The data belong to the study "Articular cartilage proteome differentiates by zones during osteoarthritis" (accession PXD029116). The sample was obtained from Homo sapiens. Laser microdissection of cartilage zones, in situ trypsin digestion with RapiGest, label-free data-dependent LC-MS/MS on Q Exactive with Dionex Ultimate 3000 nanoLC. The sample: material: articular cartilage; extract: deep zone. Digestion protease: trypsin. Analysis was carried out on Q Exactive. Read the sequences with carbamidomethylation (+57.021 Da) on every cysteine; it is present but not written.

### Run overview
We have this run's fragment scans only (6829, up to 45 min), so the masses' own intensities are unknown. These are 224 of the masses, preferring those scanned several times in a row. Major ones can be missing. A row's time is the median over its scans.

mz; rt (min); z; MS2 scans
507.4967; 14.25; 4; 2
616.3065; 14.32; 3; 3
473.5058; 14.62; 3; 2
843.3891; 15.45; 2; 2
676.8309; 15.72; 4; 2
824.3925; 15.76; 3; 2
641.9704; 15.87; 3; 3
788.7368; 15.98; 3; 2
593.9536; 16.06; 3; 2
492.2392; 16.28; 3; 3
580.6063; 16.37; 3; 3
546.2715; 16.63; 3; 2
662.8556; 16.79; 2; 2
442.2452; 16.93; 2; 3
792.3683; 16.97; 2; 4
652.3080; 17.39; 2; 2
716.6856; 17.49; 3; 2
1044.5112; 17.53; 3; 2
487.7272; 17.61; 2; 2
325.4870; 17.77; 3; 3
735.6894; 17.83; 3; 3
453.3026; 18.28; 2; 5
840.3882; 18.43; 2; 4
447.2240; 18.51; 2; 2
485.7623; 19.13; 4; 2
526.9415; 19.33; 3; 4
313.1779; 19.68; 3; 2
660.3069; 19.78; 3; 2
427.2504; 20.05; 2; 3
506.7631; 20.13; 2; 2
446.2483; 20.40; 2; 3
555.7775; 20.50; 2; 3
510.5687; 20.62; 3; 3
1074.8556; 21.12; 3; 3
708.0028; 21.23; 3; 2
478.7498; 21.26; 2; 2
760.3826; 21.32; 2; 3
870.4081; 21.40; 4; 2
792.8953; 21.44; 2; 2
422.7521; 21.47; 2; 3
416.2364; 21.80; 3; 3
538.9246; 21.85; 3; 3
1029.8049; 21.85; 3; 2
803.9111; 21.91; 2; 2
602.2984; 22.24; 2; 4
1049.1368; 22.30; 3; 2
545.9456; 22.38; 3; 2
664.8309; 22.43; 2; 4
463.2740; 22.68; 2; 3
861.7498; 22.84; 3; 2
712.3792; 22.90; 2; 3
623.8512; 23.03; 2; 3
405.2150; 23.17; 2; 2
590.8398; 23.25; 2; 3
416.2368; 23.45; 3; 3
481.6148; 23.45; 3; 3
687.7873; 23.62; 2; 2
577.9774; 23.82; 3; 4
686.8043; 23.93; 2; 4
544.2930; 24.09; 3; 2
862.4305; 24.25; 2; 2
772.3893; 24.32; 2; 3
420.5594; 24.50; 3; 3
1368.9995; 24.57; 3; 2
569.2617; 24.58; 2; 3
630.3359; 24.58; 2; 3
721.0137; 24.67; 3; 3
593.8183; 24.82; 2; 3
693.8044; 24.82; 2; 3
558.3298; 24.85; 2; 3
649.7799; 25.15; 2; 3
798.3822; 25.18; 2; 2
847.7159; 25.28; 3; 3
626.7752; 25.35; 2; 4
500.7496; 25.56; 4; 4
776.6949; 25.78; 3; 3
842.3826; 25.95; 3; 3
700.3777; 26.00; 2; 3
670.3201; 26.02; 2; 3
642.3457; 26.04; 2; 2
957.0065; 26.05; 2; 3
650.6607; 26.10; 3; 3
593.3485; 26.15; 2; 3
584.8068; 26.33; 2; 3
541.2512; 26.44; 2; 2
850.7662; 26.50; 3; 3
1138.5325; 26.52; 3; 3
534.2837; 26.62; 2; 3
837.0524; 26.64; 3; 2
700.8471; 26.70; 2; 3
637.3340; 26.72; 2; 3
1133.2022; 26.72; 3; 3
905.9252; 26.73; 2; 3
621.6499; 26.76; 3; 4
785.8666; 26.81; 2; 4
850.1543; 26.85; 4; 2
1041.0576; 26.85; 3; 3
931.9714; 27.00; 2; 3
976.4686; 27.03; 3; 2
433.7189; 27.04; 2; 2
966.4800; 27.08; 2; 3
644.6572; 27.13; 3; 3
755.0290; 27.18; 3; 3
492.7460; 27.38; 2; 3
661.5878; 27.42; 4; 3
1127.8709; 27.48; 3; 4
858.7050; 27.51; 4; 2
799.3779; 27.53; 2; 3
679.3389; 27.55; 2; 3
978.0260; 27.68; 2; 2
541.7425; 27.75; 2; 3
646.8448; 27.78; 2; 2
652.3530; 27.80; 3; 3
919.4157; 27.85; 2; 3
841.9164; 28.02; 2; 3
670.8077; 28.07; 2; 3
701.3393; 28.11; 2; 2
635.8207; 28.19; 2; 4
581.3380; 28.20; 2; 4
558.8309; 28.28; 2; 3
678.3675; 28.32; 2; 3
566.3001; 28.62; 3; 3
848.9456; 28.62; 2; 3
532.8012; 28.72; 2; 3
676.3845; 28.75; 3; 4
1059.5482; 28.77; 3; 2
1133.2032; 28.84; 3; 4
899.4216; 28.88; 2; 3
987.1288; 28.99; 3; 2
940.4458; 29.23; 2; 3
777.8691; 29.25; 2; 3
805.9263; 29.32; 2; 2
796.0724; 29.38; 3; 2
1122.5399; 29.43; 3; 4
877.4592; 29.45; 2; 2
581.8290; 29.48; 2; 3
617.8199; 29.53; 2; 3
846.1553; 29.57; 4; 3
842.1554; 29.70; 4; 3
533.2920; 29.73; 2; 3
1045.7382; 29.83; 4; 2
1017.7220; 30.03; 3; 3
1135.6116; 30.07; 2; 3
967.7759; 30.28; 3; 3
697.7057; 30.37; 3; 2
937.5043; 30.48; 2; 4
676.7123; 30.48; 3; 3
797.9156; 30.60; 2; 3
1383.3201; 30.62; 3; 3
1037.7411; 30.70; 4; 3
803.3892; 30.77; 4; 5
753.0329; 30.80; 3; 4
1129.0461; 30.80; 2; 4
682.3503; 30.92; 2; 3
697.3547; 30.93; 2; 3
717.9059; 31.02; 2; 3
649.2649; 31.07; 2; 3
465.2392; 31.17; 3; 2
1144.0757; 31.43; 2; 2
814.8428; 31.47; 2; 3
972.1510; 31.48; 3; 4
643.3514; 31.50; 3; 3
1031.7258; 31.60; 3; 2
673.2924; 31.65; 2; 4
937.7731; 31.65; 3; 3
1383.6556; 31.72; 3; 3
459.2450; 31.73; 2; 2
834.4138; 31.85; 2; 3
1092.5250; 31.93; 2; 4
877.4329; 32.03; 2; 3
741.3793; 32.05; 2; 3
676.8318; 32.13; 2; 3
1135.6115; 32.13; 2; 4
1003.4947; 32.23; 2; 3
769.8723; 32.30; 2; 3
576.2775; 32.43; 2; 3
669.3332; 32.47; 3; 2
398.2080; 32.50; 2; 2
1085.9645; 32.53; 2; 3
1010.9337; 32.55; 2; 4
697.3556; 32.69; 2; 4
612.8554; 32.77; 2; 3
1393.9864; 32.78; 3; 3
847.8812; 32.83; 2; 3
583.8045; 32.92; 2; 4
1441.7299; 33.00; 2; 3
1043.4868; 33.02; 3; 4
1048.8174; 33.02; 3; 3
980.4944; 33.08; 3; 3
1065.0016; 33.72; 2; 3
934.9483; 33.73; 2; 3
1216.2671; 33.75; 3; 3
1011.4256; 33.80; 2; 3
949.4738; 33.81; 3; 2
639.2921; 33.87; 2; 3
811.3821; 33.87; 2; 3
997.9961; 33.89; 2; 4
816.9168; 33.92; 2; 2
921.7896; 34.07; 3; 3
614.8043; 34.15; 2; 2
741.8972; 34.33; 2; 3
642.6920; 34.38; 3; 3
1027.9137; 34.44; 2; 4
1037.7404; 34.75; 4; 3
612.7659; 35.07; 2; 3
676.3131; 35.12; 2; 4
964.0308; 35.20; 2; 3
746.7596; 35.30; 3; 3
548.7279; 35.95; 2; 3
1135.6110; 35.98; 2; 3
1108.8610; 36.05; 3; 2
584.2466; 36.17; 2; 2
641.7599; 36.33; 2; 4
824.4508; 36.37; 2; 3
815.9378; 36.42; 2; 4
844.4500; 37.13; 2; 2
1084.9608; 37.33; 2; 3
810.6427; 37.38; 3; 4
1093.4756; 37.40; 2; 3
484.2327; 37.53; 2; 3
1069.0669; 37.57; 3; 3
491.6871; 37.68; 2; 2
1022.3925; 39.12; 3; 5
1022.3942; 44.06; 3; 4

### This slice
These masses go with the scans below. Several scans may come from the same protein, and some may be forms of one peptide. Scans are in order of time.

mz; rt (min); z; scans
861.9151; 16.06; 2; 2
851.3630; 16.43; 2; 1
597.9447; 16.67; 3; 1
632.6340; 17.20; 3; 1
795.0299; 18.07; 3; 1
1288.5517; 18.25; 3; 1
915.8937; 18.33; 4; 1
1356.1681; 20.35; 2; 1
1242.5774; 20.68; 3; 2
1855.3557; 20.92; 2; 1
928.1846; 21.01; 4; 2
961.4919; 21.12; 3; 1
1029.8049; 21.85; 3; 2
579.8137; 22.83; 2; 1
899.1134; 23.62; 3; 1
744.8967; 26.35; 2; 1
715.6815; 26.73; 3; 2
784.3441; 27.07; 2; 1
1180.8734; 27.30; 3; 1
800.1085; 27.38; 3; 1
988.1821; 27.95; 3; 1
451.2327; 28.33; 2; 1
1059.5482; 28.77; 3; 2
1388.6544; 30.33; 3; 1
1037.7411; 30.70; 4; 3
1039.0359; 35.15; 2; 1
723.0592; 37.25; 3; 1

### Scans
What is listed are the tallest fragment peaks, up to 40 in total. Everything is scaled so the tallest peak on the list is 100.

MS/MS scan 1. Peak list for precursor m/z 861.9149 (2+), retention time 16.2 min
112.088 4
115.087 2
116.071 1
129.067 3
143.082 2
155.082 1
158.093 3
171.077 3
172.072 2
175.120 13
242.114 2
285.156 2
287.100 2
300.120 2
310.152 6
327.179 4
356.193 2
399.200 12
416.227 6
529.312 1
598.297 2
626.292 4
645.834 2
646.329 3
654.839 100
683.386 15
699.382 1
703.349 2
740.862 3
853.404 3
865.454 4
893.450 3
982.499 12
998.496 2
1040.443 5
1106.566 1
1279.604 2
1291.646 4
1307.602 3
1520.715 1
Assigned peaks:
654.839	y13^2+
683.386	y7
175.120	y1
399.200	y4-NH3
982.499	y10
416.227	y4
1040.443	b11
626.292	int P[Oxidation]GRP[Oxidation]GE
1291.646	y13-NH3
112.088	imm R-NH3
327.179	int P[Oxidation]GR
646.329	y13-NH3^2+
171.077	int P[Oxidation]G
853.404	parent-NH3^2+
158.093	y1-NH3
1307.602	b14
129.067	b2
740.862	y15^2+
1279.604	a14
703.349	y14-H2O^2+
172.072	int NG
242.114	int P[Oxidation]GA
287.100	int NGD
645.834	y13-H2O^2+
300.120	int P[Oxidation]GE
143.082	int P[Oxidation]G-CO
155.082	int PG
529.312	y5
Call: GANGDP[Oxidation]GRP[Oxidation]GEPGLP[Oxidation]GAR
Estimated confidence: 35%

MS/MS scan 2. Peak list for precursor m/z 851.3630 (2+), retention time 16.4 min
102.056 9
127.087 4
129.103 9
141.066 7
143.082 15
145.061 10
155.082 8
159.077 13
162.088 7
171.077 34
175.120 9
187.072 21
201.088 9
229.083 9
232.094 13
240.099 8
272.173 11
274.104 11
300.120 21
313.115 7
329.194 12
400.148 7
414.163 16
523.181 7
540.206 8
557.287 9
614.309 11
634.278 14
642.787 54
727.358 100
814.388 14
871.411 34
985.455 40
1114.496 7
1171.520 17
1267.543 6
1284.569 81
Assigned peaks:
727.358	y7
1284.569	y13
642.787	y13^2+
985.455	y10
871.411	y9
171.077	int P[Oxidation]G
300.120	int P[Oxidation]GE
187.072	b2
1171.520	y12
414.163	int P[Oxidation]GEN
143.082	int P[Oxidation]G-CO
814.388	y8
634.278	y13-NH3^2+
159.077	a2
232.094	int SGS
329.194	y3
274.104	b3
272.173	y2
614.309	y6
145.061	int SG
557.287	y5
201.088	int SP[Oxidation]
102.056	imm E
175.120	y1
155.082	int GP
400.148	b5-H2O
1114.496	y11
313.115	b4-H2O
1267.543	y13-NH3
127.087	int GP-CO
Call: GESGSP[Oxidation]GENGSP[Oxidation]GPMGPR
Estimated confidence: 90%

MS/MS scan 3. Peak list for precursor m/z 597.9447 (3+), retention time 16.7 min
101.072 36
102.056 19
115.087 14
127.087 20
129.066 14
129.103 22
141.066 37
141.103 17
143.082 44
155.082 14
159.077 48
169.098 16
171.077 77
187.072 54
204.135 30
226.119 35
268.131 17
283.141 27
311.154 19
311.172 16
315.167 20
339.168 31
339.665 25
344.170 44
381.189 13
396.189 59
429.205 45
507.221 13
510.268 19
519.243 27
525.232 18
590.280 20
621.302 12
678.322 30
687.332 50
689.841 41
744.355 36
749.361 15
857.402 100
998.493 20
Assigned peaks:
857.402	y9
171.077	int P[Oxidation]G
396.189	int P[Oxidation]GPAG
187.072	b2
687.332	y7
159.077	a2
429.205	y9^2+
143.082	int P[Oxidation]G-CO
344.170	y7^2+
101.072	imm Q
744.355	y8
226.119	int PQ
339.168	int P[Oxidation]GPA
204.135	y2
519.243	y5
283.141	int GPQ
129.103	y1-H2O
127.087	int GP-CO
590.280	y6
315.167	y3-H2O
102.056	imm E
525.232	b6
141.103	int PA-CO
268.131	int P[Oxidation]GP
169.098	int PA
155.082	int GP
129.066	int AG
507.221	b6-H2O
Call: GEP[Oxidation]GPAGPQGAP[Oxidation]GPAGEEGK
Estimated confidence: 35%

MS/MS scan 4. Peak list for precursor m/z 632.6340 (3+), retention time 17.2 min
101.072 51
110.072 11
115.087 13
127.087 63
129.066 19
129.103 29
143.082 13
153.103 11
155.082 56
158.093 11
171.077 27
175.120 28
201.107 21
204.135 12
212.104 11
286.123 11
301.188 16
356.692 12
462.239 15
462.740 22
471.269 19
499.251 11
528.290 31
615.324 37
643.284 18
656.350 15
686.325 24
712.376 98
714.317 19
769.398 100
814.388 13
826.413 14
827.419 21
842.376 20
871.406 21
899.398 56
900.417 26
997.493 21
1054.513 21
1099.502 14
Assigned peaks:
769.398	y9
712.376	y8
127.087	int GP-CO
899.398	b10
155.082	int GP
101.072	imm Q
615.324	y7
528.290	y6
175.120	y1
686.325	a8
997.493	y11
871.406	a10
1054.513	y12
842.376	b9
129.066	int AG
714.317	b8
471.269	y5
643.284	b7
814.388	a9
356.692	y8^2+
499.251	y11^2+
286.123	int GPM
158.093	y1-NH3
Call: GDRGEAGAQGPMGPSGPAGAR
Estimated confidence: 99%

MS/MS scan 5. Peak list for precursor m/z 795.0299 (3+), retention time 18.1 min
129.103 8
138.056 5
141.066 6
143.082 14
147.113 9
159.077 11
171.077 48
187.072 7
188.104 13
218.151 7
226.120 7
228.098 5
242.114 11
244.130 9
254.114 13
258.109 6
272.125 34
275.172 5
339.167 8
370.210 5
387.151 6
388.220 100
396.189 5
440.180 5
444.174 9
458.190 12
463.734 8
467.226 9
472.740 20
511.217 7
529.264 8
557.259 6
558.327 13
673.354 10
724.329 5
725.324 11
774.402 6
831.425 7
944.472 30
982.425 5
Assigned peaks:
388.220	y4
171.077	int P[Oxidation]G
272.125	a3
944.472	y10
472.740	y10^2+
143.082	int P[Oxidation]G-CO
558.327	y6
458.190	b5
159.077	a2
242.114	int P[Oxidation]GA
673.354	y7
147.113	y1
444.174	int P[Oxidation]GTDG
467.226	int P[Oxidation]GPAGA
463.734	y10-H2O^2+
129.103	y1-H2O
339.167	int P[Oxidation]GPA
831.425	y9
218.151	y2
226.120	int GPA
187.072	b2
258.109	int P[Oxidation]GS
557.259	int P[Oxidation]GTDGI
774.402	y8
387.151	int P[Oxidation]GTD
396.189	int P[Oxidation]GPAG
275.172	y3
228.098	int NP[Oxidation]
370.210	y4-H2O
440.180	b5-H2O
Call: GEP[Oxidation]GTP[Oxidation]GSP[Oxidation]GPAGASGNP[Oxidation]GTDGIP[Oxidation]GAK
Estimated confidence: 35%

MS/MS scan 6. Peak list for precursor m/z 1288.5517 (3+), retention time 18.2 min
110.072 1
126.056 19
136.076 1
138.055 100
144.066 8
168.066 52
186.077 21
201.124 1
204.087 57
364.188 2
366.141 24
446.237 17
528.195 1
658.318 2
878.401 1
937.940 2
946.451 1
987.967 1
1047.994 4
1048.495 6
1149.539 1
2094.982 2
Assigned peaks:
138.055	HexNAc fragment
204.087	HexNAc
168.066	HexNAc-2H2O
366.141	HexHexNAc
186.077	HexNAc-H2O
446.237	y4
144.066	HexNAc fragment
1048.495	Y1^2+ isotope
1047.994	Y1^2+
658.318	y6
2094.982	Y1
364.188	b3
946.451	Y0^2+
1149.539	Y2^2+
878.401	y8
201.124	b2
528.195	Hex2HexNAc
136.076	imm Y
110.072	imm H
Call: TVYVHANQTGYPDPSSR with an N-glycan of about 1972 Da, composition not settled
Estimated confidence: 90%

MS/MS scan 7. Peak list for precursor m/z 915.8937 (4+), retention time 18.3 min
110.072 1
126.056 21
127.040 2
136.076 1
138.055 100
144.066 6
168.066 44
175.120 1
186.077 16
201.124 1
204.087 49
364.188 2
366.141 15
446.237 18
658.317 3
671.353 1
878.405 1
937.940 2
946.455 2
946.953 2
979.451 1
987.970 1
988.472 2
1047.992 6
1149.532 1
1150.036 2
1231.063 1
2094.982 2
Assigned peaks:
138.055	HexNAc fragment
204.087	HexNAc
168.066	HexNAc-2H2O
446.237	y4
186.077	HexNAc-H2O
366.141	HexHexNAc
1047.992	Y1^2+
144.066	HexNAc fragment
658.317	y6
364.188	b3
946.953	Y0^2+ isotope
2094.982	Y1
946.455	Y0^2+
1150.036	Y2^2+ isotope
110.072	imm H
201.124	b2
136.076	imm Y
979.451	y9
878.405	y8
671.353	b6
1149.532	Y2^2+
175.120	y1
Call: TVYVHANQTGYPDPSSR carrying about 1769 Da of N-glycan of unsettled composition
Estimated confidence: 90%

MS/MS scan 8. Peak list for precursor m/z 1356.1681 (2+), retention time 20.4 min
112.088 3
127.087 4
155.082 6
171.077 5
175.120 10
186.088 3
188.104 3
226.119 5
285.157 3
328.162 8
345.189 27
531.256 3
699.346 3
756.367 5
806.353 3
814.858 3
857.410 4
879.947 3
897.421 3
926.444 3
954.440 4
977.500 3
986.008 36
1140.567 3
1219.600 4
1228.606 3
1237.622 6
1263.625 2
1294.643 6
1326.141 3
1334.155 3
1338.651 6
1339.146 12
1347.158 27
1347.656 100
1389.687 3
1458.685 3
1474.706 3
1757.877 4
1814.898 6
Assigned peaks:
1347.656	parent-NH3^2+
986.008	y21^2+
345.189	y3
1347.158	parent-H2O^2+
175.120	y1
328.162	y3-NH3
1294.643	y14
155.082	int PG
1814.898	y20
1237.622	y13
756.367	y8
171.077	int P[Oxidation]G
226.119	int GAP
127.087	int PG-CO
1757.877	y19
857.410	y9
954.440	b11
1219.600	y13-H2O
897.421	b10
699.346	y7
186.088	b2
112.088	imm R-NH3
531.256	y5
1474.706	b17
926.444	a11
1140.567	y12
977.500	y21-NH3^2+
1263.625	y28^2+
Call: QGAPGASGDRGPP[Oxidation]GPVGPP[Oxidation]GLTGPAGEP[Oxidation]GR
Estimated confidence: 35%

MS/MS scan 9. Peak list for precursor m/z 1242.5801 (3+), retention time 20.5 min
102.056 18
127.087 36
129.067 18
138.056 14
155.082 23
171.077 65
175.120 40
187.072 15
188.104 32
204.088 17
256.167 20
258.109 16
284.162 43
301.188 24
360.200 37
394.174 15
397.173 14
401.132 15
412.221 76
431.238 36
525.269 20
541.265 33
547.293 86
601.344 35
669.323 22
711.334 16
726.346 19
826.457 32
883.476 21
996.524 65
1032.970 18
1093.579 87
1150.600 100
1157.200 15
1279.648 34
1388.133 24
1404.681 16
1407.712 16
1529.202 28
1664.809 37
Assigned peaks:
1150.600	y12
1093.579	y11
547.293	y11^2+
412.221	int P[Oxidation]GLQ
171.077	int P[Oxidation]G
996.524	y10
284.162	int P[Oxidation]GL
175.120	y1
1664.809	y18
360.200	y3
127.087	int GP-CO
431.238	y4
601.344	y6
1279.648	y13
541.265	b6
826.457	y8
1529.202	y33^2+
1388.133	y29^2+
155.082	int GP
669.323	b7
883.476	y9
525.269	int PP[Oxidation]GEK
726.346	b8
129.067	b2
1032.970	y22^2+
102.056	imm E
258.109	b3
1407.712	y15
401.132	int P[Oxidation]GDD
187.072	int GE
397.173	int PP[Oxidation]GE
Call: AGEP[Oxidation]GLQGPAGPP[Oxidation]GEKGEP[Oxidation]GDDGP[Oxidation]SGAEGPP[Oxidation]GPQGLAGQR
Estimated confidence: 30%

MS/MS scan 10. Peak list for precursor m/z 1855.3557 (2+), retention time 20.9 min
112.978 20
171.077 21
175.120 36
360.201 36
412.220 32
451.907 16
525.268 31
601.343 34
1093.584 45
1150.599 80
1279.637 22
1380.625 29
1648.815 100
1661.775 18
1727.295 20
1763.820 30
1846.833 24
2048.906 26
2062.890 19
Assigned peaks:
1648.815	y18
1150.599	y12
1093.584	y11
175.120	y1
360.201	y3
601.343	y6
412.220	int LQGP[Oxidation]
525.268	b6
1763.820	y19
2048.906	y22
1846.833	parent-NH3^2+
1279.637	y13
171.077	int GP[Oxidation]
1661.775	b18
Call: AGEPGLQGP[Oxidation]AGPP[Oxidation]GEKGEP[Oxidation]GDDGPSGAEGPP[Oxidation]GPQGLAGQR
Estimated confidence: 15%
Other candidates: AGEPGLQGPAGP[Oxidation]P[Oxidation]GEKGEP[Oxidation]GDDGPSGAEGPP[Oxidation]GPQGLAGQR (15%); AGEP[Oxidation]GLQGPAGPP[Oxidation]GEKGEP[Oxidation]GDDGPSGAEGPP[Oxidation]GPQGLAGQR (5%)
The doubt is over which residue is modified.

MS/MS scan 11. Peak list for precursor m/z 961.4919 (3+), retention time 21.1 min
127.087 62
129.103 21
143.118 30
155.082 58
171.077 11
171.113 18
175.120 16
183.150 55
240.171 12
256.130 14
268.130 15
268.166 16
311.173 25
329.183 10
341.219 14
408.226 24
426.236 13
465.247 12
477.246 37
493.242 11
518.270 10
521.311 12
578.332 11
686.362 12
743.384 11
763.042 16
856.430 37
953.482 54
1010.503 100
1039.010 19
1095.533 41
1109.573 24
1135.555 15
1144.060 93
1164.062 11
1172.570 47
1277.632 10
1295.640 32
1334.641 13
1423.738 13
Assigned peaks:
1010.503	y12
1144.060	y26^2+
127.087	int GP-CO
155.082	int GP
953.482	y11
1172.570	y27^2+
1095.533	y25^2+
477.246	y11^2+
856.430	y10
1295.640	y15
143.118	a2
311.173	b4-H2O
408.226	b5-H2O
1109.573	y13
1039.010	y24^2+
171.113	b2
268.166	int GPI
175.120	y1
1135.555	y26-NH3^2+
268.130	int GPP[Oxidation]
256.130	int TGP
1423.738	y16
426.236	b5
521.311	b6-H2O
686.362	y8
578.332	b7-H2O
493.242	int PP[Oxidation]GPAG
1164.062	y27-NH3^2+
743.384	y9
171.077	int P[Oxidation]G
518.270	y6
329.183	b4
1277.632	y29^2+
Call: GLTGPIGPP[Oxidation]GPAGANGEKGEVGPP[Oxidation]GPAGSAGAR
Estimated confidence: 90%

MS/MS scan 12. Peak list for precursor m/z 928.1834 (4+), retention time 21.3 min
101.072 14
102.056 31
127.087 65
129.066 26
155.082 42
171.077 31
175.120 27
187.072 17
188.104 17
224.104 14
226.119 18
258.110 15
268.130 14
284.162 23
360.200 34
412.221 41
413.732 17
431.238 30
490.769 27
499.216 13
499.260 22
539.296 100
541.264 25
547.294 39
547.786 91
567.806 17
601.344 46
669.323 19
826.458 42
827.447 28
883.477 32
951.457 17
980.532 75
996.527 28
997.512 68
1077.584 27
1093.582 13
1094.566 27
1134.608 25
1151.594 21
Assigned peaks:
539.296	y11^2+
980.532	y10
127.087	int GP-CO
601.344	y6
826.458	y8
155.082	int GP
412.221	int P[Oxidation]GLQ
360.200	y3
883.477	y9
171.077	int P[Oxidation]G
102.056	imm E
431.238	y4
175.120	y1
1077.584	y11
490.769	y10^2+
129.066	b2
1134.608	y12
541.264	b6
284.162	int P[Oxidation]GL
669.323	b7
226.119	int PQ
413.732	y8^2+
187.072	int GE
951.457	b11
567.806	y12^2+
258.110	b3
101.072	a2
499.216	int PSGAEG
Call: AGEP[Oxidation]GLQGPAGP[Oxidation]P[Oxidation]GEKGEP[Oxidation]GDDGPSGAEGPPGPQGLAGQR
Estimated confidence: 15%
Other candidates: AGEP[Oxidation]GLQGPAGPP[Oxidation]GEKGEP[Oxidation]GDDGP[Oxidation]SGAEGPPGPQGLAGQR (15%)
The doubt is over which residue is modified.

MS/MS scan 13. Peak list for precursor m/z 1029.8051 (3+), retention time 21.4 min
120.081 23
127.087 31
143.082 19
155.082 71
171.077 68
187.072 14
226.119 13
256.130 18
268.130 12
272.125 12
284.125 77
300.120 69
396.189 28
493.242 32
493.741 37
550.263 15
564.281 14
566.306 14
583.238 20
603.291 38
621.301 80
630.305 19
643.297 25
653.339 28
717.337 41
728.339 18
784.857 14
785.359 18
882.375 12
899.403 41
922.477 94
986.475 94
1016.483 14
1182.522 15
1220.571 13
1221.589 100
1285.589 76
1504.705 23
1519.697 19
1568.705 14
Assigned peaks:
1221.589	y13-CH4SO
986.475	y10
922.477	y10-CH4SO
621.301	b8
284.125	int PGE
1285.589	y13
155.082	b2
300.120	int GEP[Oxidation]
171.077	int P[Oxidation]G
717.337	y7
603.291	b8-H2O
493.741	y10^2+
493.242	b6
127.087	a2
653.339	y7-CH4SO
396.189	int P[Oxidation]GPQ
643.297	y13^2+
120.081	imm F
1504.705	y16-CH4SO
583.238	int PGEP[Oxidation]GE
1519.697	b17
630.305	y6
143.082	int P[Oxidation]G-CO
785.359	y16^2+ isotope
550.263	b7
784.857	y16^2+
187.072	int GE
1568.705	y16
566.306	y6-CH4SO
1016.483	b12
1220.571	b14
226.119	int PQ
268.130	b3
Call: GPP[Oxidation]GPAGAP[Oxidation]GPQGFQGNPGEP[Oxidation]GEP[Oxidation]GVSGPM[Oxidation]GPR
Estimated confidence: 15%
Other candidates: GPP[Oxidation]GPAGAP[Oxidation]GPQGFQGNPGEP[Oxidation]GEP[Oxidation]GVSGP[Oxidation]MGPR (10%); GPP[Oxidation]GPAGAP[Oxidation]GPQGFQGNPGEP[Oxidation]GEP[Oxidation]GVSGPMGP[Oxidation]R (10%)
The doubt is over which residue is modified.

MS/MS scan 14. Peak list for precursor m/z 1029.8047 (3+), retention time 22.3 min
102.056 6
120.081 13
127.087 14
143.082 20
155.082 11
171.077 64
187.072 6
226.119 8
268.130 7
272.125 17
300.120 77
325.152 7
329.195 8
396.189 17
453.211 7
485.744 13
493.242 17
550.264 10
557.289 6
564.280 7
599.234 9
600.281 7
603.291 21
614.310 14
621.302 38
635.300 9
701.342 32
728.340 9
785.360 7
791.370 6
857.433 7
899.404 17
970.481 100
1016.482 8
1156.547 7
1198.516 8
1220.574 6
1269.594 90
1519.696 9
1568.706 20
Assigned peaks:
970.481	y10
1269.594	y13
300.120	int P[Oxidation]GE
171.077	int P[Oxidation]G
621.302	b8
701.342	y7
603.291	b8-H2O
1568.706	y16
143.082	int P[Oxidation]G-CO
493.242	b6
396.189	int P[Oxidation]GPQ
614.310	y6
127.087	a2
485.744	y10^2+
120.081	imm F
155.082	b2
550.264	b7
635.300	y13^2+
599.234	int P[Oxidation]GEP[Oxidation]GE
728.340	y15^2+
1519.696	b17
1016.482	b12
329.195	y3
226.119	int PQ
600.281	int P[Oxidation]GPQGF
325.152	b4
857.433	y9
268.130	b3
453.211	int P[Oxidation]GPQG
1156.547	y12
187.072	int GE
791.370	b10
1220.574	b14
102.056	imm E
557.289	y5
Call: GPP[Oxidation]GPAGAP[Oxidation]GPQGFQGNP[Oxidation]GEP[Oxidation]GEP[Oxidation]GVSGPMGPR
Estimated confidence: 70%

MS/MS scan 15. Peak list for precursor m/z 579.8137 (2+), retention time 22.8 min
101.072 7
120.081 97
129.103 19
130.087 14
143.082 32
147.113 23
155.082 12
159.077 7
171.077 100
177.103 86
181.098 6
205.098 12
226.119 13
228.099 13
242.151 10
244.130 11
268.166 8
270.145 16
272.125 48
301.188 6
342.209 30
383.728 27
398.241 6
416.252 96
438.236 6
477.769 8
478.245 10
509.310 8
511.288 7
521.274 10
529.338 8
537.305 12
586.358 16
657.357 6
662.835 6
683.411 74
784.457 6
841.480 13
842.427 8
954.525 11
Assigned peaks:
171.077	int P[Oxidation]G
120.081	imm F
416.252	y4
177.103	a2
683.411	y7
272.125	int P[Oxidation]GT
143.082	int P[Oxidation]G-CO
342.209	y7^2+
383.728	y8-H2O^2+
147.113	y1
129.103	y1-H2O
270.145	int P[Oxidation]GV
586.358	y6
130.087	y1-NH3
841.480	y9
537.305	int PGLP[Oxidation]GV
205.098	b2
155.082	int PG
954.525	y10
477.769	y10^2+
268.166	int PGL
529.338	y5
159.077	int GT
398.241	y4-H2O
784.457	y8
438.236	int PGLP[Oxidation]G
Call: GFP[Oxidation]GTPGLP[Oxidation]GVK
Estimated confidence: 75%

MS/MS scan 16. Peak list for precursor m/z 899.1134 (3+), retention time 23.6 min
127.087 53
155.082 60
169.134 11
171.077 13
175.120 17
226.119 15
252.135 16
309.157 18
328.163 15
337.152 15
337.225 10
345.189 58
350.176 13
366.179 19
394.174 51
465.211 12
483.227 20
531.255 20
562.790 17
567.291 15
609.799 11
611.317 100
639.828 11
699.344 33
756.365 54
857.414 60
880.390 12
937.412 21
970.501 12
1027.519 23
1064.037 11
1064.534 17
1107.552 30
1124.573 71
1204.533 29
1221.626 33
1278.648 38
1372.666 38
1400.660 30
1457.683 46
Assigned peaks:
611.317	y13^2+
1124.573	y12
155.082	int PG
857.414	y9
345.189	y3
756.365	y8
127.087	int PG-CO
394.174	b5-NH3
1457.683	b17-NH3
1278.648	y14
1221.626	y13
699.344	y7
1400.660	b16-NH3
1107.552	y24^2+
1204.533	b14-NH3
1027.519	y11
937.412	b11-NH3
531.255	y5
309.157	int GPPG
562.790	y12^2+
1064.534	y23^2+ isotope
175.120	y1
252.135	int GPP
226.119	int GAP
328.163	y3-NH3
337.152	b4-NH3
350.176	y7^2+
171.077	int P[Oxidation]G
880.390	b10-NH3
465.211	b6-NH3
970.501	y10
639.828	y14^2+
1064.037	y23^2+
Call: QGAPGASGDRGPP[Oxidation]GPVGPPGLTGPAGEP[Oxidation]GR
Estimated confidence: 35%

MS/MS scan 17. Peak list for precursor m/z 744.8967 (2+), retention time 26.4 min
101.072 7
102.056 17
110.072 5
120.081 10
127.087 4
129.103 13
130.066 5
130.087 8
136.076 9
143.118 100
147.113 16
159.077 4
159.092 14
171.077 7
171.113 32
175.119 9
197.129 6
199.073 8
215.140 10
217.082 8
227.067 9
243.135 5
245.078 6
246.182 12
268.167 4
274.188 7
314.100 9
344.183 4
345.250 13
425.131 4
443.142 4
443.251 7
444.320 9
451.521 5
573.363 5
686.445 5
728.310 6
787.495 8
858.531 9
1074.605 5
Assigned peaks:
143.118	a2
171.113	b2
102.056	imm E
147.113	y1
129.103	y1-H2O
345.250	y3
246.182	y2
215.140	int TL
858.531	y8
227.067	int ED-H2O
444.320	y4
217.082	int SE
199.073	int SE-H2O
130.087	y1-NH3
787.495	y7
443.251	int TLEV
245.078	int ED
197.129	int TL-H2O
243.135	int IE
686.445	y6
573.363	y5
1074.605	y10
344.183	int TLE
Call: GIEDSEATLEVVVK
Estimated confidence: 99%

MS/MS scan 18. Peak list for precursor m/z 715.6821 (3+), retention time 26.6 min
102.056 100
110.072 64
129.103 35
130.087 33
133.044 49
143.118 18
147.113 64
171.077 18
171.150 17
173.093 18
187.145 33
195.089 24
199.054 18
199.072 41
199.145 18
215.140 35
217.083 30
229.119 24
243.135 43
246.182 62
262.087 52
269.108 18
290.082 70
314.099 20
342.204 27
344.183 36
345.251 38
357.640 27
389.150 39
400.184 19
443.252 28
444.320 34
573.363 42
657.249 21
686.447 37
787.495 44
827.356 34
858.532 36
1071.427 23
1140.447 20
Relative to scan 17, the neutral mass is about 656.25 Da heavier. The peaks in common include scan 17's y1, y2, y3, y4, y5, y6, y7 and y8. Moved by the same mass: scan 17's b2 to 827.356 (b7 here).
Assigned peaks:
102.056	imm E
290.082	b2
147.113	y1
110.072	imm H
246.182	y2
262.087	a2
133.044	a1
787.495	y7
243.135	int IE
573.363	y5
199.072	int SE-H2O
389.150	b3
345.251	y3
686.447	y6
344.183	int TLE
858.532	y8
215.140	int TL
129.103	y1-H2O
444.320	y4
827.356	b7
187.145	int TL-CO
130.087	y1-NH3
217.083	int SE
443.252	int TLEV
357.640	b6^2+
342.204	int LEV
229.119	int EV
195.089	int HG
1071.427	b9
657.249	b5
1140.447	b10-H2O
269.108	int MH
173.093	int AT
199.145	int VV
171.150	int VV-CO
Call: CEVMHGIEDSEATLEVVVK
Estimated confidence: 99%

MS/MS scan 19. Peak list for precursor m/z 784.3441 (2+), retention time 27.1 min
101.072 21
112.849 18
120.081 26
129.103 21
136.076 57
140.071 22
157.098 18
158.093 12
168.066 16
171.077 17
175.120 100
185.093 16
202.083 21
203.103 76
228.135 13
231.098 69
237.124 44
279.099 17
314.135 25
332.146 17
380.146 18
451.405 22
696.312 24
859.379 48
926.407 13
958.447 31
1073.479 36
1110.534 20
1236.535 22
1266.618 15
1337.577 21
Assigned peaks:
175.120	y1
203.103	a2
231.098	b2
136.076	imm Y
859.379	y6
1073.479	y8
958.447	y7
120.081	imm F
314.135	b3-H2O
696.312	y5
1236.535	y9
1337.577	y10
380.146	int TYD
279.099	int YD
332.146	b3
158.093	y1-NH3
Call: TETYDVYCFVDR
Estimated confidence: 99%

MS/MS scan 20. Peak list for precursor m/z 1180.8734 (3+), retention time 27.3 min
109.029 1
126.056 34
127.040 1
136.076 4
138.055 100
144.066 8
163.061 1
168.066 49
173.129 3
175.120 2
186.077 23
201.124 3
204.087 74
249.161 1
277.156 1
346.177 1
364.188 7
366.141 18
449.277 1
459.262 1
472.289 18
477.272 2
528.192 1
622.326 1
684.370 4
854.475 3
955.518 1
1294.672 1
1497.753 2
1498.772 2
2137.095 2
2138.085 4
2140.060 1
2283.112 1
Assigned peaks: none
Call: no peptide assigned

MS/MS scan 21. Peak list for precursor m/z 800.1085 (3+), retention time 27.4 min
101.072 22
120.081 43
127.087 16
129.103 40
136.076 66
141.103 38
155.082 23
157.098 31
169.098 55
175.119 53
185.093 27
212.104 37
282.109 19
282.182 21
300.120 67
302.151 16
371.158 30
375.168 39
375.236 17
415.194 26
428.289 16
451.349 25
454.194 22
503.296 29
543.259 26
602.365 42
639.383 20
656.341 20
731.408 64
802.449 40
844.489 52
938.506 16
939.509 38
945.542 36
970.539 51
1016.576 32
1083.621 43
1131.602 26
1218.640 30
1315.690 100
Assigned peaks:
1315.690	y12
300.120	int PSD
136.076	imm Y
731.408	y6
169.098	int PA
175.119	y1
844.489	y7
970.539	b9
1083.621	b10
602.365	y5
802.449	b7
375.168	int PNY
141.103	int PA-CO
939.509	b18-H2O^2+
212.104	int PN
945.542	y8
1016.576	y9
157.098	int PS-CO
371.158	int PSDA
1218.640	y11
503.296	y4
185.093	int PS
543.259	int PNYPA
1131.602	y10
101.072	imm Q
282.182	int PAI
639.383	b6
656.341	int PNYPAI
282.109	int PSD-H2O
375.236	y3
428.289	b4
Call: KVSLPNYPAIPSDATLEVQSLR
Estimated confidence: 99%

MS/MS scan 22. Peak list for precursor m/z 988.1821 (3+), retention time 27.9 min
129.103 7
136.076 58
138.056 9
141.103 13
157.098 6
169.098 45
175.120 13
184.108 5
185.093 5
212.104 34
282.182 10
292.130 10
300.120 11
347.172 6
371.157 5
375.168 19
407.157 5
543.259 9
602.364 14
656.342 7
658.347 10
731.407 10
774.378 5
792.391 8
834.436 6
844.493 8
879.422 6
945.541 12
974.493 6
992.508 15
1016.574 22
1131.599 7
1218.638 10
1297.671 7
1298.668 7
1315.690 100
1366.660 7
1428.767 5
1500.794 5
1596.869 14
Against scan 21, this peptide measures about 564.22 Da heavier. The peaks in common include scan 21's y5, y6, y7, y8, y9, y10, y11 and y12. Shifted by that mass: that scan's b4 to 992.508 (b9 here), b7 to 1366.660 (b12 here).
Assigned peaks:
1315.690	y12
136.076	imm Y
169.098	int PA
212.104	int PN
1016.574	y9
375.168	int PNY
992.508	b9
602.364	y5
1596.869	y15
175.120	y1
141.103	int PA-CO
945.541	y8
300.120	int PSD
731.407	y6
1218.638	y11
658.347	y12^2+
282.182	int PAI
292.130	int YQ
543.259	int PNYPA
844.493	y7
792.391	b7
1366.660	b12
1298.668	y12-NH3
1297.671	y12-H2O
656.342	int PNYPAI
1131.599	y10
879.422	b8
974.493	b9-H2O
157.098	int PS-CO
1428.767	y13
371.157	int PSDA
407.157	int YQD
185.093	int PS
774.378	b7-H2O
184.108	int PN-CO
Call: SAYQDKVSLPNYPAIPSDATLEVQSLR
Estimated confidence: 99%

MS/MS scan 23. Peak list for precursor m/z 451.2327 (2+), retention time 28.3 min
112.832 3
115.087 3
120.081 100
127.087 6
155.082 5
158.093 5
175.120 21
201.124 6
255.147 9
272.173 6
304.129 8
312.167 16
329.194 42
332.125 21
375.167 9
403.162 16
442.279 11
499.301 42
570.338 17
Assigned peaks:
329.194	y3
499.301	y5
332.125	b3
175.120	y1
570.338	y6
403.162	b4
312.167	y3-NH3
127.087	int PG-CO
155.082	int PG
158.093	y1-NH3
Call: MEAAVAPGR
Estimated confidence: 95%

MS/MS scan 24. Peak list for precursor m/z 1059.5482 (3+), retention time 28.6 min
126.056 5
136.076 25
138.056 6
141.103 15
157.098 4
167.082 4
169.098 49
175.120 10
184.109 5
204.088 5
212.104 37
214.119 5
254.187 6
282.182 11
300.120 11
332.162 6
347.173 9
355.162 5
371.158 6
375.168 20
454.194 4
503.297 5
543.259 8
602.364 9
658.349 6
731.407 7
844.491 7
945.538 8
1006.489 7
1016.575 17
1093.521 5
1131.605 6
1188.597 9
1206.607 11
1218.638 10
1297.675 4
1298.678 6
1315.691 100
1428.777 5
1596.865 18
Assigned peaks:
1315.691	y12
169.098	int PA
212.104	int PN
136.076	imm Y
375.168	int PNY
1596.865	y15
1016.575	y9
141.103	int PA-CO
1206.607	b11
282.182	int PAI
300.120	int PSD
1218.638	y11
175.120	y1
1188.597	b11-H2O
602.364	y5
543.259	int PNYPA
945.538	y8
1006.489	b9
731.407	y6
844.491	y7
371.158	int PSDA
658.349	y12^2+
1298.678	y12-H2O isotope
1131.605	y10
332.162	int YPA
355.162	b4-H2O
184.109	int PN-CO
503.297	y4
1093.521	b10
1428.777	y13
1297.675	y12-H2O
Call: VN[Deamidated]SAYQDKVSLPNYPAIPSDATLEVQSLR
Estimated confidence: 45%
Other candidates: VNSAYQ[Deamidated]DKVSLPNYPAIPSDATLEVQSLR (40%)
The doubt is over which residue is modified.

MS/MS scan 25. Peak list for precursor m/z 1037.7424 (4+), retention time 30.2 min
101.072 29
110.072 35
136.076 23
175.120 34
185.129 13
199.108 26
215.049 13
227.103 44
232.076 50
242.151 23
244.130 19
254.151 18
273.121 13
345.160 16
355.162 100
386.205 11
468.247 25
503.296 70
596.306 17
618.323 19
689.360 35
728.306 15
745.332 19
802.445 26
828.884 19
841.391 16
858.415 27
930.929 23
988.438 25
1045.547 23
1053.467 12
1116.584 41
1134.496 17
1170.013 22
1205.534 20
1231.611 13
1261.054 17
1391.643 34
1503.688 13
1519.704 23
Assigned peaks:
355.162	int PEQ
503.296	y4
232.076	b2
227.103	int PE
1116.584	y10
110.072	imm H
689.360	y6
175.120	y1
1391.643	y12
101.072	imm Q
858.415	b8
199.108	int TP
802.445	y7
988.438	y17^2+
468.247	int PEQL
1519.704	y13
1045.547	y9
136.076	imm Y
930.929	y16^2+
242.151	int LQ
1170.013	y20^2+
1205.534	y21^2+
828.884	y14^2+
618.323	y5
745.332	b7
1134.496	y19^2+
1261.054	y22-NH3^2+
596.306	int PEQLQ
345.160	b3
841.391	b8-NH3
728.306	b7-NH3
1231.611	y11
273.121	int NSA
185.129	int AI
386.205	int NSAI
Call: ACLQNSAIIATPEQLQAAYEDGFHQCDAGWLADQTVR
Estimated confidence: 99%

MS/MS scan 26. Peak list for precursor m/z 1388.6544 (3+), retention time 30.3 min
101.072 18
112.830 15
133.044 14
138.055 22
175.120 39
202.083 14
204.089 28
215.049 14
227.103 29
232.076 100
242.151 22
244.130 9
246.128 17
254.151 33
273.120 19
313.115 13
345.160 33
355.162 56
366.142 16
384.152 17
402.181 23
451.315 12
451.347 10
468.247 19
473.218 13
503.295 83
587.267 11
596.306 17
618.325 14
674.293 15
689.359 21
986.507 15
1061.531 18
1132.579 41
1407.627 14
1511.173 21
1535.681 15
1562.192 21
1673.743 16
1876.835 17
Assigned peaks:
232.076	b2
503.295	y4
355.162	int PEQ
1132.579	y10
175.120	y1
345.160	b3
227.103	int PE
402.181	int CLQ
242.151	int LQ
1511.173	y26^2+
689.359	y6
273.120	int NSA
468.247	int PEQL
101.072	imm Q
1061.531	y9
596.306	int PEQLQ
1876.835	y16
986.507	y8-H2O
674.293	b6
1535.681	y13
1407.627	y12
202.083	int NS
618.325	y5
133.044	imm C(cam)
473.218	b4
587.267	b5
Call: ACLQNSAIIATPEQLQAAYEDGFHQCDAGW[Oxidation]LADQTVR
Estimated confidence: 40%

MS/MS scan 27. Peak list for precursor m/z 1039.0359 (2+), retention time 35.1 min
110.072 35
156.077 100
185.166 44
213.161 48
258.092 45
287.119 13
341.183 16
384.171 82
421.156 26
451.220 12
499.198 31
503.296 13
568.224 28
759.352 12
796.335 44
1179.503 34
Assigned peaks:
156.077	y1
384.171	y3
213.161	b2
258.092	int PC
796.335	int PCYFID
185.166	a2
110.072	imm H
1179.503	y9
499.198	y4
568.224	int PCYF
421.156	int PCY
287.119	y2
759.352	y6
Call: VLLGTSLTIPCYFIDPMH
Estimated confidence: 90%

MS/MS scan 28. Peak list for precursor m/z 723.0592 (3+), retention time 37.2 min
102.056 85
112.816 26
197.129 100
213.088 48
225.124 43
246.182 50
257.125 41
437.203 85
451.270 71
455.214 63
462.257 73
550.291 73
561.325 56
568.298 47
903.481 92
Assigned peaks:
197.129	a2
903.481	y9
437.203	b4-H2O
102.056	imm E
462.257	y4
550.291	b5-H2O
455.214	b4
561.325	y5
246.182	y2
568.298	b5
225.124	b2
257.125	int QQ
Call: [Gln->pyro-Glu]-QIETLQQLVEVDGGIVSEVK
Estimated confidence: 90%

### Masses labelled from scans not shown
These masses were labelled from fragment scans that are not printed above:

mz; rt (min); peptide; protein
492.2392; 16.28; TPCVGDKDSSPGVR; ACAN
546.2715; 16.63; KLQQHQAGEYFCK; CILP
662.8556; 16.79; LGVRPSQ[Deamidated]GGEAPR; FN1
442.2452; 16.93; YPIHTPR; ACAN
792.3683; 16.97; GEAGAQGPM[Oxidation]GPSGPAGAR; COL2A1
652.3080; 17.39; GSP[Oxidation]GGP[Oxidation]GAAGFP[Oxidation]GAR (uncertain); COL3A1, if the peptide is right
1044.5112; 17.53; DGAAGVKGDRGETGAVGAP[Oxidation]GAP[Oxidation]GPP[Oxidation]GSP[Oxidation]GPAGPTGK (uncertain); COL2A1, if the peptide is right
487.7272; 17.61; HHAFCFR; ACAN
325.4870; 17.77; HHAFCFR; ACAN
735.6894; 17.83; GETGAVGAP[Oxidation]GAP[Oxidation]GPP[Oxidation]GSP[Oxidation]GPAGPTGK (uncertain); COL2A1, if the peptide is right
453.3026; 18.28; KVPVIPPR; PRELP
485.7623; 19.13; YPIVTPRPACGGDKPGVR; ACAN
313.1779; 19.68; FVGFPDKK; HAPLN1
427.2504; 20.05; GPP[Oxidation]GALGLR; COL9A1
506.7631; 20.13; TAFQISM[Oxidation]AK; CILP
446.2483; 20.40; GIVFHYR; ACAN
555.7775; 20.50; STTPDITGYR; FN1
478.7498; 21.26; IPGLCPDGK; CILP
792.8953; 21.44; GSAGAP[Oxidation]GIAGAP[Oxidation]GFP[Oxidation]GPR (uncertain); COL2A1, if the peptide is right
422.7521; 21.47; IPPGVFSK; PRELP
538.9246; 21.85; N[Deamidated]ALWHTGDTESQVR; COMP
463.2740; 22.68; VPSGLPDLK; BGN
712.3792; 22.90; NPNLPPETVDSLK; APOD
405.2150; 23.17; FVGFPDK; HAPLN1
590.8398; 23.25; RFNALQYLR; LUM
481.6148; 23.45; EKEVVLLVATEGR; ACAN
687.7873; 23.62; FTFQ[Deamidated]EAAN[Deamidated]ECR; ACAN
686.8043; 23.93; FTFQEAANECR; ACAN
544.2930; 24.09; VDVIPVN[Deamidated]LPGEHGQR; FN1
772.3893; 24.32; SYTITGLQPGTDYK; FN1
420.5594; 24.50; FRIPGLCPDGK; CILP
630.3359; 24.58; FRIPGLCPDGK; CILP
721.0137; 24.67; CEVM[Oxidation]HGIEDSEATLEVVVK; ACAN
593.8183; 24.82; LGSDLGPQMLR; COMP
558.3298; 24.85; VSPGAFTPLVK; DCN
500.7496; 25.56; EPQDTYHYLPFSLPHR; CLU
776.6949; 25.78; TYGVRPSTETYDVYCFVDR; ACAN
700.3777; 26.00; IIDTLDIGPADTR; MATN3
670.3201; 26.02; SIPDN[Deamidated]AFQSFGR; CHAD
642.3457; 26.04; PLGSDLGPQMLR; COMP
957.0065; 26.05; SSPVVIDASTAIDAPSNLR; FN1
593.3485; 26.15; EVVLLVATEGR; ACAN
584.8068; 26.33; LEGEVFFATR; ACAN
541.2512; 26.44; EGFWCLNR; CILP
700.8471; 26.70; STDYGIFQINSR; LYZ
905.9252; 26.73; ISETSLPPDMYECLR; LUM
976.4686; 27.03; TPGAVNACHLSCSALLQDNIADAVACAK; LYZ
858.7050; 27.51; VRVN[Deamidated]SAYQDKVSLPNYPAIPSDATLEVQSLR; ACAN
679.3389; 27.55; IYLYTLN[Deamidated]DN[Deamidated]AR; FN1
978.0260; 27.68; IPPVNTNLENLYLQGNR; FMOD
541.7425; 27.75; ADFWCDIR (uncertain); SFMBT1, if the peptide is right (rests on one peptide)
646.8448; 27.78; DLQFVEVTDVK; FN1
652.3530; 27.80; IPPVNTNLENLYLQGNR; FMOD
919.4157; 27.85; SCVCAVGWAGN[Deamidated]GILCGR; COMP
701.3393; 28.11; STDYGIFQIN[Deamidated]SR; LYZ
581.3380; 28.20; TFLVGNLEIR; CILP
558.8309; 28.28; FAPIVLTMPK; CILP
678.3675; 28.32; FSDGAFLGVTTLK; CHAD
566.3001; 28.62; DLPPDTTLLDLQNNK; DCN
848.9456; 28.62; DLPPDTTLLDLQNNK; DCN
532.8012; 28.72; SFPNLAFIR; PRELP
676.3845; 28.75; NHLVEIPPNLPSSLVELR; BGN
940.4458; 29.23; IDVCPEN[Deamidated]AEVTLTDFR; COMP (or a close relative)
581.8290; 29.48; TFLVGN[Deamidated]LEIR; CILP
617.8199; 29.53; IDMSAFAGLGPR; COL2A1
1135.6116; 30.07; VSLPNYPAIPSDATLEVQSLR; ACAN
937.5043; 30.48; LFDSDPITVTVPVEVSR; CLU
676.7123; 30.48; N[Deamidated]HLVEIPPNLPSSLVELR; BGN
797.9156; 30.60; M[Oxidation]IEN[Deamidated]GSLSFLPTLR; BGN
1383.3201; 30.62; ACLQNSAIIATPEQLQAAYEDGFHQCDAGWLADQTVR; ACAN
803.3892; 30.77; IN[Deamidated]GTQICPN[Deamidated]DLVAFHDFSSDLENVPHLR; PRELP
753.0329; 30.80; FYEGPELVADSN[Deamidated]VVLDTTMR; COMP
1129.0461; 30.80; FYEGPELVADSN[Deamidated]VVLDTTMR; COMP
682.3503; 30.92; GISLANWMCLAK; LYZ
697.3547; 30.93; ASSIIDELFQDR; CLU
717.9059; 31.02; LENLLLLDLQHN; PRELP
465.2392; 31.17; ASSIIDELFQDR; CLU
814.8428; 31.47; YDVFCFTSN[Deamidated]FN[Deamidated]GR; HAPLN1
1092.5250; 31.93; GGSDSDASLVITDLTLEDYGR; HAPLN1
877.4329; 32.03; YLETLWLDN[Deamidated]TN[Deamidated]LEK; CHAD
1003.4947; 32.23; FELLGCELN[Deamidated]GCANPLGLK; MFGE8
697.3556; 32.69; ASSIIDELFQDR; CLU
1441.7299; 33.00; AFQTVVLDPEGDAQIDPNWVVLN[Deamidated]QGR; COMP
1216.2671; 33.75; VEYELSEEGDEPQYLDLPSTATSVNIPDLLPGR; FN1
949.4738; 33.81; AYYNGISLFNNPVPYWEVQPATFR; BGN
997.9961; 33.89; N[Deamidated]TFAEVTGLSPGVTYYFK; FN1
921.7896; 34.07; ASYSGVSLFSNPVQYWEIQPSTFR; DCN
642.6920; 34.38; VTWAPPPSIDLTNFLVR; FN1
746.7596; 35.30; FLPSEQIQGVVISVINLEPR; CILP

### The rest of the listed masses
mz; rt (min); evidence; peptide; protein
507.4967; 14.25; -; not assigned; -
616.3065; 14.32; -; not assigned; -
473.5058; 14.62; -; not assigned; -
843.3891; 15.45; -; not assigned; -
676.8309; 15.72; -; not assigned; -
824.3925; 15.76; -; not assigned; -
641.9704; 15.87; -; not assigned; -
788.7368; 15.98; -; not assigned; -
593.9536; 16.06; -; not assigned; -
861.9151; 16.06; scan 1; GANGDP[Oxidation]GRP[Oxidation]GEPGLP[Oxidation]GAR (only a guess); COL2A1, if the peptide is right
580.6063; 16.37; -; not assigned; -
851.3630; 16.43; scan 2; GESGSP[Oxidation]GENGSP[Oxidation]GPMGPR; COL2A1
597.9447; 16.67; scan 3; GEP[Oxidation]GPAGPQGAP[Oxidation]GPAGEEGK (only a guess); COL2A1, if the peptide is right
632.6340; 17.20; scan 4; GDRGEAGAQGPMGPSGPAGAR; COL2A1
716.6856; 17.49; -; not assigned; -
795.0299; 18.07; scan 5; GEP[Oxidation]GTP[Oxidation]GSP[Oxidation]GPAGASGNP[Oxidation]GTDGIP[Oxidation]GAK (only a guess); COL2A1, if the peptide is right
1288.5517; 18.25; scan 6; TVYVHANQTGYPDPSSR with an N-glycan of about 1972 Da, composition not settled; ACAN
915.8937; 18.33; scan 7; TVYVHANQTGYPDPSSR plus an N-glycan near 1769 Da; its composition is open; ACAN
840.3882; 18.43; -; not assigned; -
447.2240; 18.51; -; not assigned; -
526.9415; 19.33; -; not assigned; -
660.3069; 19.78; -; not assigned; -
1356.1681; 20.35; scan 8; QGAPGASGDRGPP[Oxidation]GPVGPP[Oxidation]GLTGPAGEP[Oxidation]GR (only a guess); COL2A1, if the peptide is right
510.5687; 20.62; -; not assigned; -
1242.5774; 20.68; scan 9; AGEP[Oxidation]GLQGPAGPP[Oxidation]GEKGEP[Oxidation]GDDGP[Oxidation]SGAEGPP[Oxidation]GPQGLAGQR (only a guess); COL2A1, if the peptide is right
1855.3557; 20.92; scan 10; AGEPGLQGP[Oxidation]AGPP[Oxidation]GEKGEP[Oxidation]GDDGPSGAEGPP[Oxidation]GPQGLAGQR (only a guess); COL2A1, if the peptide is right
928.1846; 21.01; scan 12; AGEP[Oxidation]GLQGPAGP[Oxidation]P[Oxidation]GEKGEP[Oxidation]GDDGPSGAEGPPGPQGLAGQR (only a guess); COL2A1, if the peptide is right
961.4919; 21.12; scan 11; GLTGPIGPP[Oxidation]GPAGANGEKGEVGPP[Oxidation]GPAGSAGAR; COL2A1
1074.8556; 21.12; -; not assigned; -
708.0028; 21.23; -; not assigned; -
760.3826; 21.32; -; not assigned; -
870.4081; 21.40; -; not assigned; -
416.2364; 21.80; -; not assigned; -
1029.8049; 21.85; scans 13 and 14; GPP[Oxidation]GPAGAP[Oxidation]GPQGFQGNP[Oxidation]GEP[Oxidation]GEP[Oxidation]GVSGPMGPR (uncertain); COL2A1, if the peptide is right
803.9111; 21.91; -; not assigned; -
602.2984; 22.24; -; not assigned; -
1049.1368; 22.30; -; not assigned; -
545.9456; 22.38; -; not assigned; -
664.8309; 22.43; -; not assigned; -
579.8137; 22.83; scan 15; GFP[Oxidation]GTPGLP[Oxidation]GVK (uncertain); COL2A1, if the peptide is right
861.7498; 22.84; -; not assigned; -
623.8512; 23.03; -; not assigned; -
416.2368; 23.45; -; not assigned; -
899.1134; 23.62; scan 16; QGAPGASGDRGPP[Oxidation]GPVGPPGLTGPAGEP[Oxidation]GR (only a guess); COL2A1, if the peptide is right
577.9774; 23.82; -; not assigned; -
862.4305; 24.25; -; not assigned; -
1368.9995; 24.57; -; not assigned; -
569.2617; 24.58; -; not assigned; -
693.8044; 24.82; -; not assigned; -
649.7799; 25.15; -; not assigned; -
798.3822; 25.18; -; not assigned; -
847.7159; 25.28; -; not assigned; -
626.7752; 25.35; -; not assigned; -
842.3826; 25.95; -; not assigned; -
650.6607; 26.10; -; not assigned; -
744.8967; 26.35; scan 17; GIEDSEATLEVVVK; ACAN
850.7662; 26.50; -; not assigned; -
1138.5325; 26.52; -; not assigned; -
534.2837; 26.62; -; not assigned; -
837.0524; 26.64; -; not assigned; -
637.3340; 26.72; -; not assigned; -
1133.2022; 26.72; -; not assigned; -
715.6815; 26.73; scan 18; CEVMHGIEDSEATLEVVVK; ACAN
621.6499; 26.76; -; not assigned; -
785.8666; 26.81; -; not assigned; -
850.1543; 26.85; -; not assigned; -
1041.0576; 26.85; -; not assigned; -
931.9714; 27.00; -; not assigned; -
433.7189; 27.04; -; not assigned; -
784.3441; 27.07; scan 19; TETYDVYCFVDR; ACAN
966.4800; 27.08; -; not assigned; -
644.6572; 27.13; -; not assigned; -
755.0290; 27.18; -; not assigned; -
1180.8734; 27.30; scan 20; not assigned; -
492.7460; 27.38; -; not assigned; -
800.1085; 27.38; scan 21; KVSLPNYPAIPSDATLEVQSLR; ACAN
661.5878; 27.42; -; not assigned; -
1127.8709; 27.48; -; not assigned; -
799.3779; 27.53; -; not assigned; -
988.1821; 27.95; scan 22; SAYQDKVSLPNYPAIPSDATLEVQSLR; ACAN
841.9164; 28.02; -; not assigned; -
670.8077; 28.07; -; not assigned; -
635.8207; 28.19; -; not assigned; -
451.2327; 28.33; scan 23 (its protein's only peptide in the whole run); MEAAVAPGR; SCLY (rests on one peptide)
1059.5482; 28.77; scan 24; VN[Deamidated]SAYQDKVSLPNYPAIPSDATLEVQSLR (site uncertain); ACAN
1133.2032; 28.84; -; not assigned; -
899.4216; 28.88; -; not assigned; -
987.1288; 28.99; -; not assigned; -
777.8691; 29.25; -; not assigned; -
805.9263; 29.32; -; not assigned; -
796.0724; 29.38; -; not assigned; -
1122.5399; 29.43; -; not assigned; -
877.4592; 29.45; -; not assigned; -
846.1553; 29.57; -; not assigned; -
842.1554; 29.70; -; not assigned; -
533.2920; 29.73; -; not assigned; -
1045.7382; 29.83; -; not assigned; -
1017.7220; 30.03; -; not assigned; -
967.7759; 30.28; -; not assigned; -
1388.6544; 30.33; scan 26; ACLQNSAIIATPEQLQAAYEDGFHQCDAGW[Oxidation]LADQTVR (only a guess); ACAN, if the peptide is right
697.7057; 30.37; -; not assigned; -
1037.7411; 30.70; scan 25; ACLQNSAIIATPEQLQAAYEDGFHQCDAGWLADQTVR; ACAN
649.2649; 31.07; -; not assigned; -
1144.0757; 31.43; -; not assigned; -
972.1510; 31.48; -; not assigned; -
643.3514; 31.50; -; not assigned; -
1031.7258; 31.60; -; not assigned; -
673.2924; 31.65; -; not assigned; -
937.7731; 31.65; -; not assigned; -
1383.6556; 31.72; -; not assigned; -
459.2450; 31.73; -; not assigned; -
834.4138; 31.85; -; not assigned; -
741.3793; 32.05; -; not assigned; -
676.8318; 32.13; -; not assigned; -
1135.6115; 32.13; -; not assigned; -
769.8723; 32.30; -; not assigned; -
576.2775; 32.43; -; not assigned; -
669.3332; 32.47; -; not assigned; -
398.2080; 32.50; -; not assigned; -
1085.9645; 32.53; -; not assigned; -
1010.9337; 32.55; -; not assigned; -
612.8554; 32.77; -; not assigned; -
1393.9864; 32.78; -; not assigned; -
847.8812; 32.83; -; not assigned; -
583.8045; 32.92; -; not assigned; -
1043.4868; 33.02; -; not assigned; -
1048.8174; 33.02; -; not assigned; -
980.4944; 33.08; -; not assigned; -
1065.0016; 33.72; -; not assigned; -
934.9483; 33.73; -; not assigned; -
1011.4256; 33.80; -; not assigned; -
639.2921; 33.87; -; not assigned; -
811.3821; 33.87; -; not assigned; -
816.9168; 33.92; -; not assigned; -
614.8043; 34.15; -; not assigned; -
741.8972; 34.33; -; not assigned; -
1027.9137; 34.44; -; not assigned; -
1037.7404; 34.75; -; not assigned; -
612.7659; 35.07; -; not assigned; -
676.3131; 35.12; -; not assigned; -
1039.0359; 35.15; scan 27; VLLGTSLTIPCYFIDPMH; ACAN
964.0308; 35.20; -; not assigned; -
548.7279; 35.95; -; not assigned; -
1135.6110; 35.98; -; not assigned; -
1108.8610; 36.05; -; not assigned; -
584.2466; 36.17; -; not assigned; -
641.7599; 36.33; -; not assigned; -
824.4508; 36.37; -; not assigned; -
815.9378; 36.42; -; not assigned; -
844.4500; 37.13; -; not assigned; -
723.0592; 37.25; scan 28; [Gln->pyro-Glu]-QIETLQQLVEVDGGIVSEVK; ANGPTL2
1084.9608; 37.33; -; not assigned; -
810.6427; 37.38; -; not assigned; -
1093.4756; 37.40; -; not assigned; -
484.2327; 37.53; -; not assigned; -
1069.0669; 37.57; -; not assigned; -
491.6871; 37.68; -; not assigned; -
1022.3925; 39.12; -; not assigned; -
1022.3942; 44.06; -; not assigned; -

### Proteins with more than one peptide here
- Scans 2, 4 and 11: 3 peptides of Collagen alpha-1(II) chain (COL2A1, P02458). These scans cover residues 309-326, 786-818 and 1086-1106 of its 1487 residues. Scans 1, 3, 5, 8, 9, 10, 12, 13, 14, 15 and 16 may belong here too.
- Scans 6, 7, 17, 18, 19, 21, 22, 24, 25 and 27: 9 peptides of Aggrecan core protein (ACAN, P16112). These scans cover residues 41-58, 96-124, 133-151, 174-210, 327-343 and 564-575 of its 2530 residues. Scan 26 may belong here too.